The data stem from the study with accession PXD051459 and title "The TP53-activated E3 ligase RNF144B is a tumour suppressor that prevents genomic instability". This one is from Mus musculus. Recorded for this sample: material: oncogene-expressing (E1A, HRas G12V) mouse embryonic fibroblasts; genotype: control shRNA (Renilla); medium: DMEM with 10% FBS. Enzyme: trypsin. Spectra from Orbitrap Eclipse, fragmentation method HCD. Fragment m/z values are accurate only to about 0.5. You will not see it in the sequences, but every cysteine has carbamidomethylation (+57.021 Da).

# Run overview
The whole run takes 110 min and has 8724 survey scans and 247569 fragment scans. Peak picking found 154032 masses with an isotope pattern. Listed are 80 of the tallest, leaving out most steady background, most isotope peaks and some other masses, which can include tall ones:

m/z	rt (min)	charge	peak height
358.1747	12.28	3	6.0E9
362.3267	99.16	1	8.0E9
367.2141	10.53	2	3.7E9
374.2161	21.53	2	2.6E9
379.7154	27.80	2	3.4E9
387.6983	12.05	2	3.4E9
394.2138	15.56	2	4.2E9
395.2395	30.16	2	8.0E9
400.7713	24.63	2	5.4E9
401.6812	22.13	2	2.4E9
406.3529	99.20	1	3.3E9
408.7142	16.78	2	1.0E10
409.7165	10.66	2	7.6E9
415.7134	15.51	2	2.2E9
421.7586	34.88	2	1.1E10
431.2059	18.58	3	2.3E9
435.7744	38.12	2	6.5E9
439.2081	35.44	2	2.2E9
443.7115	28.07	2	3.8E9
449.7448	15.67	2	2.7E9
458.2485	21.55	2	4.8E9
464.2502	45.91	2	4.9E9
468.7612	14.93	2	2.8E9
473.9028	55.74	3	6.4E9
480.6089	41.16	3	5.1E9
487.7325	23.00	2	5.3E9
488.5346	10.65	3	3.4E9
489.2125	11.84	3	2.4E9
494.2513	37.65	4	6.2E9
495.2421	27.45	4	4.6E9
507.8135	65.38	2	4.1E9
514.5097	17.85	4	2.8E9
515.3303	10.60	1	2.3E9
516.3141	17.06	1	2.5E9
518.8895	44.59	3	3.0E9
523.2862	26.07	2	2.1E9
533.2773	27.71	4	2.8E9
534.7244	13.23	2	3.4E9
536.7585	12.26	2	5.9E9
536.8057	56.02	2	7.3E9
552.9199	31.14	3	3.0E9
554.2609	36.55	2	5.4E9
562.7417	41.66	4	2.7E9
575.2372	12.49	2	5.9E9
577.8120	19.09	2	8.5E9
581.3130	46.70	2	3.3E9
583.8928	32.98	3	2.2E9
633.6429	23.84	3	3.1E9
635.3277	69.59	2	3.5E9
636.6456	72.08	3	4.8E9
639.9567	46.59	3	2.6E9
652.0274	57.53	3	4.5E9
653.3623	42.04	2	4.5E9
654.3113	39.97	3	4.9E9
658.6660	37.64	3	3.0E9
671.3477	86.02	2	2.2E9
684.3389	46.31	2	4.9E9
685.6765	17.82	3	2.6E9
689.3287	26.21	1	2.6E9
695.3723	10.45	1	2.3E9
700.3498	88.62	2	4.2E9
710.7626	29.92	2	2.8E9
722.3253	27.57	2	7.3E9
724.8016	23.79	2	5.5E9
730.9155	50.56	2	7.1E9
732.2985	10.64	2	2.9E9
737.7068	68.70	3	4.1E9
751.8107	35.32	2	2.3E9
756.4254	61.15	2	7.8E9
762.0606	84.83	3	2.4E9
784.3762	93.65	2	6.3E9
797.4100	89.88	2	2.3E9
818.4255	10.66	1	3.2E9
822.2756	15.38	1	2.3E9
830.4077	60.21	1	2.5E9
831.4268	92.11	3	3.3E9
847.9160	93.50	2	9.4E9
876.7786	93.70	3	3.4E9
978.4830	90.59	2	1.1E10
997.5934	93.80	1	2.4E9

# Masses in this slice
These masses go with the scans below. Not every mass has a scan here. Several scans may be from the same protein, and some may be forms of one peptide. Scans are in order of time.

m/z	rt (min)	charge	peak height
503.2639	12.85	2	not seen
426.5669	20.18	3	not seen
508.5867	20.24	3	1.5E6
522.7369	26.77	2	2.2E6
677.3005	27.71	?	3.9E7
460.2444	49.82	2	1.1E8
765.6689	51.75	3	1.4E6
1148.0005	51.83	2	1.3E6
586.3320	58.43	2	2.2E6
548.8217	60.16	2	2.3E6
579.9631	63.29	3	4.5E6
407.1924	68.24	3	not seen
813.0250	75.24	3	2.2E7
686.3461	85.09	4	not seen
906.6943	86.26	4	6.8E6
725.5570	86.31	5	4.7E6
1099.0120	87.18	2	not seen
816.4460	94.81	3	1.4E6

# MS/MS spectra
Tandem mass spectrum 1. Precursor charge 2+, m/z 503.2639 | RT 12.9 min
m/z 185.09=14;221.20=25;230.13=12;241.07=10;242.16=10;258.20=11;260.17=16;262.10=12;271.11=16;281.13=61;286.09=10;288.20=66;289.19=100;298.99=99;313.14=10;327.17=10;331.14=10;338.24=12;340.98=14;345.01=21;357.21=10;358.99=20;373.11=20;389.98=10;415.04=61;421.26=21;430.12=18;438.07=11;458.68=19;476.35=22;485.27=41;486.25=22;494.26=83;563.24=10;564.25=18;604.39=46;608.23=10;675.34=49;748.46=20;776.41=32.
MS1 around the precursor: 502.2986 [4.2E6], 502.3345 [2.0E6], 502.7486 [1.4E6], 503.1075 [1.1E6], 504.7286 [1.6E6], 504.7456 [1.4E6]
Assigned peaks: {"260.17": "y(2)", "476.35": "y(4)", "604.39": "y(6)", "675.34": "y(7)", "338.24": "y(7)^2", "776.41": "y(8)", "230.13": "b(3)", "331.14": "b(4)", "313.14": "b(4)-H2O", "494.26": "precursor-H2O^2"}
Likeliest peptide: AGTTAGASEIK, probability 99%

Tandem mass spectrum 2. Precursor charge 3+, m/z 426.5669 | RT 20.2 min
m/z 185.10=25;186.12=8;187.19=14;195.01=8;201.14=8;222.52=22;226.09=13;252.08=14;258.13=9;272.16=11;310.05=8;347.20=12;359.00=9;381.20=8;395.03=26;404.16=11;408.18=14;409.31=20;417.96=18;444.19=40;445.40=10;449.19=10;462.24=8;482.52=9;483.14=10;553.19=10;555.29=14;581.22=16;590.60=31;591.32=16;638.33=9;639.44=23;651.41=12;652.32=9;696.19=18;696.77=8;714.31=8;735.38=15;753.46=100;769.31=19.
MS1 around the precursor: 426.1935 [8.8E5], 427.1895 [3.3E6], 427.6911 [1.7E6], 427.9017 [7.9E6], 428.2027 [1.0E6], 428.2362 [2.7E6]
Assigned peaks: {"347.20": "y(3)", "444.19": "y(4)", "272.16": "y(5)^2", "769.31": "y(7)", "449.19": "y(8)^2", "381.20": "b(4)", "735.38": "b(7)", "417.96": "b(8)^2", "258.13": "y(2)-H2O"}
Likeliest peptide: GPEPKPEVPATR, probability 90%

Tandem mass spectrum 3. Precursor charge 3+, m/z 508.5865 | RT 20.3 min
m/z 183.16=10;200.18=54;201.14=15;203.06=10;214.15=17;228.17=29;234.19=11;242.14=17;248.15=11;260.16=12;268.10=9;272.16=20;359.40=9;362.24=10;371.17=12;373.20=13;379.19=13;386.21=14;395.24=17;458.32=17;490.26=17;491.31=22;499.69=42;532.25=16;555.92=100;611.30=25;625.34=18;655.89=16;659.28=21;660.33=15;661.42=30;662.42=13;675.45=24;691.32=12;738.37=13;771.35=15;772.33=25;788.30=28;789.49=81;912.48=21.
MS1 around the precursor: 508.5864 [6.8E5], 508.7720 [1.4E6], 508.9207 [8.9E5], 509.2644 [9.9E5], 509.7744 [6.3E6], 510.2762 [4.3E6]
Assigned peaks: {"272.16": "y(2)", "373.20": "y(3)", "625.34": "y(5)", "738.37": "y(6)", "555.92": "y(10)^2", "371.17": "y(10)^3", "655.89": "y(12)^2", "691.32": "y(13)^2", "214.15": "b(3)", "675.45": "b(14)^2", "386.21": "a(5)"}
Likeliest peptide: AAAAEPSTSLHDTPR, probability 99%

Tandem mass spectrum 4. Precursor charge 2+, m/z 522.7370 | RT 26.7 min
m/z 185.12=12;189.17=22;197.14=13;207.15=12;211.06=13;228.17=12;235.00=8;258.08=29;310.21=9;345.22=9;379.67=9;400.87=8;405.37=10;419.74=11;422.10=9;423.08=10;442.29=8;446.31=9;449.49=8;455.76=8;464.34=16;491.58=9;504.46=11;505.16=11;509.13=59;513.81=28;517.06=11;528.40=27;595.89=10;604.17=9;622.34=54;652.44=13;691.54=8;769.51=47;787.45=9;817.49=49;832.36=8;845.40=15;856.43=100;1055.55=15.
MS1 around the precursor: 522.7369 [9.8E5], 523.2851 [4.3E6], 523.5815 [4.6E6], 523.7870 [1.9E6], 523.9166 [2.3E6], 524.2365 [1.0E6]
Assigned peaks: {"422.10": "y(3)", "509.13": "y(4)", "622.34": "y(5)", "769.51": "y(6)", "856.43": "y(7)", "189.17": "b(2)", "423.08": "b(4)", "258.08": "b(3)-H2O", "405.37": "b(4)-H2O or y(3)-NH3", "513.81": "precursor-H2O^2"}
Likeliest peptide: STSFISCDK, probability 99%

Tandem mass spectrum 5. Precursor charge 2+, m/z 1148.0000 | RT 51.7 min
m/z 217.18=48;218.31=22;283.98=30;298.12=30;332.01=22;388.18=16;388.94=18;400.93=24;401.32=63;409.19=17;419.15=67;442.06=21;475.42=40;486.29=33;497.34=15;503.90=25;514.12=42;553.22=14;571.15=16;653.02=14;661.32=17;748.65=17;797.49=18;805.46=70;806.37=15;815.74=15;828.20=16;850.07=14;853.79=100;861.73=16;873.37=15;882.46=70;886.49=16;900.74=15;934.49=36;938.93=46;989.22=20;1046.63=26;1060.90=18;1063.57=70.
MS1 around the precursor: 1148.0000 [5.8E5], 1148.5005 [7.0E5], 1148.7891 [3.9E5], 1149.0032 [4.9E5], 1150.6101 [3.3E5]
Assigned peaks: {"388.18": "y(4)", "475.42": "y(5)", "661.32": "y(7)", "805.46": "y(9)", "934.49": "y(10)", "1063.57": "y(11)", "853.79": "y(17)^2", "882.46": "y(18)^2", "938.93": "y(19)^2", "217.18": "b(2)", "332.01": "b(3)", "419.15": "b(4)", "886.49": "b(9)", "873.37": "y(18)-H2O^2", "797.49": "b(8)-H2O", "806.37": "y(9) M+1"}
Likeliest peptide: SEDSIGPEAGCEEEGSSVSGLAK, probability 99%

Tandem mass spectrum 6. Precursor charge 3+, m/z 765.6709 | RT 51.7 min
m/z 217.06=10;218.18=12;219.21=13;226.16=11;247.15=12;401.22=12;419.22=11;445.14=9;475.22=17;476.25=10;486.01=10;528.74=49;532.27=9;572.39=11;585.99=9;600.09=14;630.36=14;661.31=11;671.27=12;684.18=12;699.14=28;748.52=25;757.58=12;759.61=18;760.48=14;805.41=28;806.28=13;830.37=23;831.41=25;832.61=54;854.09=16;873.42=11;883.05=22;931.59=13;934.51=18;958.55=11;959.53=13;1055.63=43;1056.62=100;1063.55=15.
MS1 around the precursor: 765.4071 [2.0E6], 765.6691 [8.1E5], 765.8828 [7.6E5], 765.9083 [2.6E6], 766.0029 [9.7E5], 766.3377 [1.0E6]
The same neutral mass as scan 5, at another charge and at about the same time. The peaks in common include that scan's b(2), b(4), y(5), y(7), y(10), y(11) and y(17)^2.
Assigned peaks: {"218.18": "y(2)", "475.22": "y(5)", "661.31": "y(7)", "748.52": "y(8)", "934.51": "y(10)", "1063.55": "y(11)", "854.09": "y(17)^2", "217.06": "b(2)", "419.22": "b(4)", "401.22": "b(4)-H2O", "532.27": "b(5) or y(11)^2", "805.41": "y(9) or y(16)^2"}
Likeliest peptide: SEDSIGPEAGCEEEGSSVSGLAK, probability 99%

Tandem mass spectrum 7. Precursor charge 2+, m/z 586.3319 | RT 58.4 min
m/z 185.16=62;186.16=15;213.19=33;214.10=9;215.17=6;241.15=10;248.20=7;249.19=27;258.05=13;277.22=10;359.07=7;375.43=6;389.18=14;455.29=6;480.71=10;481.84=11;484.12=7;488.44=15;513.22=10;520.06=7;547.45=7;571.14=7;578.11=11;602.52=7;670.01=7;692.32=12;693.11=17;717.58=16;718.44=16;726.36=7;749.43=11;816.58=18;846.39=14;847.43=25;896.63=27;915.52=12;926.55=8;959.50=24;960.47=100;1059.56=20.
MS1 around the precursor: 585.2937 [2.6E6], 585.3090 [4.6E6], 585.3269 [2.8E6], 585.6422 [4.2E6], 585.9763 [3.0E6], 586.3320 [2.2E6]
Assigned peaks: {"389.18": "y(3)", "488.44": "y(4)", "602.52": "y(5)", "717.58": "y(6)", "846.39": "y(7)", "959.50": "y(8)", "213.19": "b(2)", "455.29": "b(4)", "896.63": "b(8)", "258.05": "y(2)-H2O", "185.16": "a(2)"}
Likeliest peptide: LVLEDNVLEK, probability 99%

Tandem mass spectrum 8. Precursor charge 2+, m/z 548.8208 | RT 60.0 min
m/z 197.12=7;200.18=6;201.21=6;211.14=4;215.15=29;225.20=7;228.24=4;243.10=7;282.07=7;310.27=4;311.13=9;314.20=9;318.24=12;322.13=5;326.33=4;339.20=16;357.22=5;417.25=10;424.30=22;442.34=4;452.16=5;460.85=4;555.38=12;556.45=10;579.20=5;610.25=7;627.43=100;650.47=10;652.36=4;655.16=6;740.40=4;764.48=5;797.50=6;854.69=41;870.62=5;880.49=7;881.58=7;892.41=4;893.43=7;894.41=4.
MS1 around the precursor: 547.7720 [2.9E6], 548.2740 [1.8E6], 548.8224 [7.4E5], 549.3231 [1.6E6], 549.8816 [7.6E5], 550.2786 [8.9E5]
Assigned peaks: {"318.24": "y(3)", "417.25": "y(4)", "627.43": "y(6)", "314.20": "y(6)^2", "740.40": "y(7)", "797.50": "y(8)", "854.69": "y(9)", "357.22": "b(4)", "225.20": "b(2)-H2O", "282.07": "b(3)-H2O", "339.20": "b(4)-H2O", "215.15": "a(2)", "442.34": "a(5)"}
Likeliest peptide: ELGGIPIVGNK, probability 99%

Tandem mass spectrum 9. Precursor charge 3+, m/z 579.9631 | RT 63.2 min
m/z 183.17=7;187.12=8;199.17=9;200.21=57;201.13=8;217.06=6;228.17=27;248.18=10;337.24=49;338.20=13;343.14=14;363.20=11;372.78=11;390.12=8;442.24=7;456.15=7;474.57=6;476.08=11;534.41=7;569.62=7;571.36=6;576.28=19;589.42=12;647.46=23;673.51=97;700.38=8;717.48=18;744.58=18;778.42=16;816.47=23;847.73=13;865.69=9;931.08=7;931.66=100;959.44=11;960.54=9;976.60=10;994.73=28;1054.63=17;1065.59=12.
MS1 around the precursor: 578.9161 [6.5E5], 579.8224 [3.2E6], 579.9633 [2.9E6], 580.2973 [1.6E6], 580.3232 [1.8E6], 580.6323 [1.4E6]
Assigned peaks: {"576.28": "y(4)", "673.51": "y(5)", "337.24": "y(5)^2", "744.58": "y(6)", "372.78": "y(6)^2", "534.41": "b(5)", "647.46": "b(6)", "778.42": "b(7)", "865.69": "b(8)", "994.73": "b(9)", "1065.59": "b(10)", "183.17": "b(2)-H2O", "976.60": "b(9)-H2O"}
Likeliest peptide: SLHPVLMSEAPWNTR, probability 99%

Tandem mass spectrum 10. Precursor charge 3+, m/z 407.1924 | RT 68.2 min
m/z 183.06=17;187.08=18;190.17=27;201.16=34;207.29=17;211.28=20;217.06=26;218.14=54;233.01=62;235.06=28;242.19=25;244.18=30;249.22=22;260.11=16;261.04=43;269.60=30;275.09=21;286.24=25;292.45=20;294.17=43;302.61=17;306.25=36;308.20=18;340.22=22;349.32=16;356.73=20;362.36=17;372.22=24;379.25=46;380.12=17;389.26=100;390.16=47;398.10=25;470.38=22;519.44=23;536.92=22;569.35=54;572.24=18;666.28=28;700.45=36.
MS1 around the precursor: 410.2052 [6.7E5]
Assigned peaks: {"379.25": "y(3)", "190.17": "y(3)^2", "356.73": "b(6)^2", "260.11": "y(2)-H2O", "308.20": "b(3) or b(5)^2"}
Likeliest peptide: GHICFPETMK, probability 90%

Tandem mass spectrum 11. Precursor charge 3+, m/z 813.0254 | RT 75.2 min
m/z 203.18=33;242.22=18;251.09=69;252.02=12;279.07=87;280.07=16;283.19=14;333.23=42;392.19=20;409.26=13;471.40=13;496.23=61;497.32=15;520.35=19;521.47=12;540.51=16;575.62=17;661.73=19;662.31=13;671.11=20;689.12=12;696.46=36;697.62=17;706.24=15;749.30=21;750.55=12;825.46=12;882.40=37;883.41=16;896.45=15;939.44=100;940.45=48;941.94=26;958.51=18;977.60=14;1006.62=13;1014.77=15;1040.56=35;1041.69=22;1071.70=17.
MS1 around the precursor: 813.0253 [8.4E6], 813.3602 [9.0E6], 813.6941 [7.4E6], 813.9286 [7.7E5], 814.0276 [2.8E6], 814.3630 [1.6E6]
Assigned peaks: {"333.23": "y(3)", "496.23": "y(4)", "696.46": "y(6)", "825.46": "y(7)", "882.40": "y(8)", "939.44": "y(9)", "1040.56": "y(10)", "279.07": "b(2)", "392.19": "b(3)", "520.35": "b(4)", "749.30": "b(7)", "896.45": "b(8)", "251.09": "a(2)", "661.73": "b(12)-H2O^2 or y(13)-H2O^2", "671.11": "y(13)^2 or b(12)^2", "497.32": "y(4) M+1", "697.62": "y(6) M+1", "883.41": "y(8) M+1", "940.45": "y(9) M+1", "1041.69": "y(10) M+1"}
Likeliest peptide: FMIQGGDFSNQN(+0.98)GTGGESIYGEK, probability 75%; FMIQGGDFSN(+0.98)QNGTGGESIYGEK, probability 20%
Too few site-determining ions to place the modification firmly.

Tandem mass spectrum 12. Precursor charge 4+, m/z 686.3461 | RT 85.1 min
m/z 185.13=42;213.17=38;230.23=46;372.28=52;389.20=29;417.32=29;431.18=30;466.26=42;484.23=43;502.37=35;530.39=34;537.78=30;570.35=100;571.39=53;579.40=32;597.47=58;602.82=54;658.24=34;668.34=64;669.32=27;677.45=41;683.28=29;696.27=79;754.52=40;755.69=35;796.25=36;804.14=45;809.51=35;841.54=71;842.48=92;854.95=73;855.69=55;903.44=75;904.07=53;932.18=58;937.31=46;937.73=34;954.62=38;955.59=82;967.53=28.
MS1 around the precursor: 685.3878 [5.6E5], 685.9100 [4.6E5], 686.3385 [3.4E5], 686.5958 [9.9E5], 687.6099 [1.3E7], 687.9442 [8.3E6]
Assigned peaks: {"372.28": "y(3)", "804.14": "y(7)", "537.78": "y(14)^3", "854.95": "y(15)^2", "570.35": "y(15)^3", "903.44": "y(16)^2", "602.82": "y(16)^3", "932.18": "y(17)^2", "967.53": "y(18)^2", "683.28": "y(19)^3", "696.27": "b(6)", "809.51": "b(7)", "937.31": "b(9)"}
Likeliest peptide: ERIPEALAGPPN(+0.98)DFGLFLSDDDPKK, probability 75%; none of these, probability 25%

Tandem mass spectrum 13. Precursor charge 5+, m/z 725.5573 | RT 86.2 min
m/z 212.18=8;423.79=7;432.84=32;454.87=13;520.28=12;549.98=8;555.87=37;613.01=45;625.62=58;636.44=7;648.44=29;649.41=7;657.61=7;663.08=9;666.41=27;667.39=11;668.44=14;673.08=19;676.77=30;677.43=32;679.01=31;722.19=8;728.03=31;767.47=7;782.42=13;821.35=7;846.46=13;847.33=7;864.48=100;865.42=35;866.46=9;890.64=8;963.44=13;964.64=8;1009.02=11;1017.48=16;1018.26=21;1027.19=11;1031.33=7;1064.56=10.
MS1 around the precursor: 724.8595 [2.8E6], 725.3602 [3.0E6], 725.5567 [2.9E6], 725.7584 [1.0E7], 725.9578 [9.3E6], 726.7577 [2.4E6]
Assigned peaks: {"666.41": "y(6)", "767.47": "y(7)", "864.48": "y(8)", "432.84": "y(8)^2", "963.44": "y(9)", "1064.56": "y(10)", "1031.33": "y(19)^2", "821.35": "b(7)", "454.87": "b(8)^2", "555.87": "b(10)^2", "676.77": "b(13)^2", "782.42": "b(15)^2", "890.64": "b(17)^2", "846.46": "y(8)-H2O", "1017.48": "b(20)-H2O^2", "520.28": "b(9)^2 or b(4)-H2O", "613.01": "b(11)^2 or b(18)^3", "648.44": "b(12)^2 or y(6)-H2O", "722.19": "precursor-H2O^5", "667.39": "y(6) M+1", "847.33": "y(8)-H2O M+1", "865.42": "y(8) M+1", "964.64": "y(9) M+1"}
Likeliest peptide: HDREGLLSMANAGPNTN(+0.98)GSQFFITTVPTPHLDGK, probability 70%; none of these, probability 30%

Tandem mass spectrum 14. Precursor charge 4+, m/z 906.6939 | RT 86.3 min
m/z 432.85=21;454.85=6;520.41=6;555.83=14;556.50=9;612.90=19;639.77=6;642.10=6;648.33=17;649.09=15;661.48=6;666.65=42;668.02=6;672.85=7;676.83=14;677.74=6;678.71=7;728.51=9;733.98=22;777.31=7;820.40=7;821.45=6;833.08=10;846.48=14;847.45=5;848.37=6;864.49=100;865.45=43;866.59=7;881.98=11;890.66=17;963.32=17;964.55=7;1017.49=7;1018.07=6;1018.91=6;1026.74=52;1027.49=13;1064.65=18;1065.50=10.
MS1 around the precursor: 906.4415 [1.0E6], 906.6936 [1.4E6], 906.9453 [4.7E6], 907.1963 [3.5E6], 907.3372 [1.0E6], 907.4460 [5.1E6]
Assigned peaks: {"666.65": "y(6)", "864.49": "y(8)", "432.85": "y(8)^2", "1064.65": "y(10)", "454.85": "b(8)^2", "555.83": "b(10)^2", "612.90": "b(11)^2", "676.83": "b(13)^2", "890.66": "b(17)^2", "1026.74": "b(20)^2", "733.98": "b(21)^3", "846.48": "y(8)-H2O", "1017.49": "b(20)-H2O^2", "833.08": "b(16)^2 or y(24)-H2O^3", "865.45": "y(8) M+1", "1065.50": "y(10) M+1"}
Likeliest peptide: HDREGLLSMANAGPNTN(+0.98)GSQFFITTVPTPHLDGK, probability 85%; HDREGLLSMANAGPN(+0.98)TNGSQFFITTVPTPHLDGK, probability 10%
Too few site-determining ions to place the modification firmly.

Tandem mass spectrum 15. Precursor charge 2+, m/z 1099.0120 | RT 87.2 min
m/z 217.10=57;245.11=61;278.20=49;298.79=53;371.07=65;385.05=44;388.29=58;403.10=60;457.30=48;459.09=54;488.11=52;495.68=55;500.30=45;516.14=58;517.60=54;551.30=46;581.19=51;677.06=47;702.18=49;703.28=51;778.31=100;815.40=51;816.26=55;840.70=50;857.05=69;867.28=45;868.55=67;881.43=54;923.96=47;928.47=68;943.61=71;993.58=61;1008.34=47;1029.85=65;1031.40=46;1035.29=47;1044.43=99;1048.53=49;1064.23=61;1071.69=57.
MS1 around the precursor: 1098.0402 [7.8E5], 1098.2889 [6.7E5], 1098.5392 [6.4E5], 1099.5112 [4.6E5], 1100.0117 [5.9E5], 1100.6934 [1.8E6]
Assigned peaks: {"388.29": "y(3)", "815.40": "y(7)", "928.47": "y(8)", "403.10": "b(4)", "516.14": "b(5)", "385.05": "b(4)-H2O"}
Likeliest peptide: SAEDLTDGSYDDILNAEQLK, probability 90%

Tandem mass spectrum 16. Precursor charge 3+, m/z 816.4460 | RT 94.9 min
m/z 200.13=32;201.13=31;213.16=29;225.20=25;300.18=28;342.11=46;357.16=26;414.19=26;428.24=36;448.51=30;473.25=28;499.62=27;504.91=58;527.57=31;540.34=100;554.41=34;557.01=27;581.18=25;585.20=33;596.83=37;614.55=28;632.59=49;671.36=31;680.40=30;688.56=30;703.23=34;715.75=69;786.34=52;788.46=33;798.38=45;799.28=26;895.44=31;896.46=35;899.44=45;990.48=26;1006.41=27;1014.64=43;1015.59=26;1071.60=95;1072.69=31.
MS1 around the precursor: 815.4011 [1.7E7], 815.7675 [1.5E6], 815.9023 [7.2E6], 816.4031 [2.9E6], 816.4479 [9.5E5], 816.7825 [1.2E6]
Assigned peaks: {"428.24": "y(4)", "557.01": "y(5)", "786.34": "y(8)", "899.44": "y(9)", "1014.64": "y(10)", "1071.60": "y(11)", "225.20": "b(2)", "895.44": "b(8)", "448.51": "b(8)^2", "504.91": "b(9)^2", "596.83": "b(11)^2", "632.59": "b(12)^2", "990.48": "b(9)-H2O", "1015.59": "y(10) M+1", "1072.69": "y(11) M+1"}
Likeliest peptide: SHPIPSYLIALAIGDLASAEVGPR, probability 99%

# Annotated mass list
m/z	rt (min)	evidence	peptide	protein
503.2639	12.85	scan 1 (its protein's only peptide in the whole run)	AGTTAGASEIK	Tcf3 (rests on one peptide)
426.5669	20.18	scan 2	GPEPKPEVPATR	Mast4
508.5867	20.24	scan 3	AAAAEPSTSLHDTPR	Mast4
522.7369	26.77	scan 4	STSFISCDK	Haus8
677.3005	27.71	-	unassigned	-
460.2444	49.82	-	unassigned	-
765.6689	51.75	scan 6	SEDSIGPEAGCEEEGSSVSGLAK	Cluh
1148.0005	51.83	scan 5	SEDSIGPEAGCEEEGSSVSGLAK	Cluh
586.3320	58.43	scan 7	LVLEDNVLEK	Ltn1
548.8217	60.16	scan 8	ELGGIPIVGNK	Armc10
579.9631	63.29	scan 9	SLHPVLMSEAPWNTR	Actl6a
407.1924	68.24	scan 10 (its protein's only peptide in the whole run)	GHICFPETMK	Predicted gene 20538 (F6Z9R1) (rests on one peptide)
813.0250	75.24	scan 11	FMIQGGDFSNQN(+0.98)GTGGESIYGEK (site uncertain)	Ppid
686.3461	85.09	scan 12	ERIPEALAGPPN(+0.98)DFGLFLSDDDPKK (uncertain)	Tln1, if the peptide is right
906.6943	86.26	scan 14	HDREGLLSMANAGPNTN(+0.98)GSQFFITTVPTPHLDGK (site uncertain)	Ppid
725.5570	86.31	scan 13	HDREGLLSMANAGPNTN(+0.98)GSQFFITTVPTPHLDGK (uncertain)	Ppid, if the peptide is right
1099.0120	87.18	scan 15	SAEDLTDGSYDDILNAEQLK	Armc10
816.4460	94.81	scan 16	SHPIPSYLIALAIGDLASAEVGPR	Rnpep

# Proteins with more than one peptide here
- Scans 2 and 3: 2 peptides of Microtubule-associated serine/threonine-protein kinase 4 (Mast4, Q811L6). These scans cover residues 2068-2079 and 2157-2171 of its 2618 residues.
- Scans 8 and 15: 2 peptides of Armadillo repeat-containing protein 10 (Armc10, Q9D0L7). These scans cover residues 43-62 and 99-109 of its 306 residues.
- Scans 11 and 14: 2 peptides of Peptidyl-prolyl cis-trans isomerase D (Ppid, Q9CR16). These scans cover residues 80-102 and 112-145 of its 370 residues. Scan 13 may belong here too.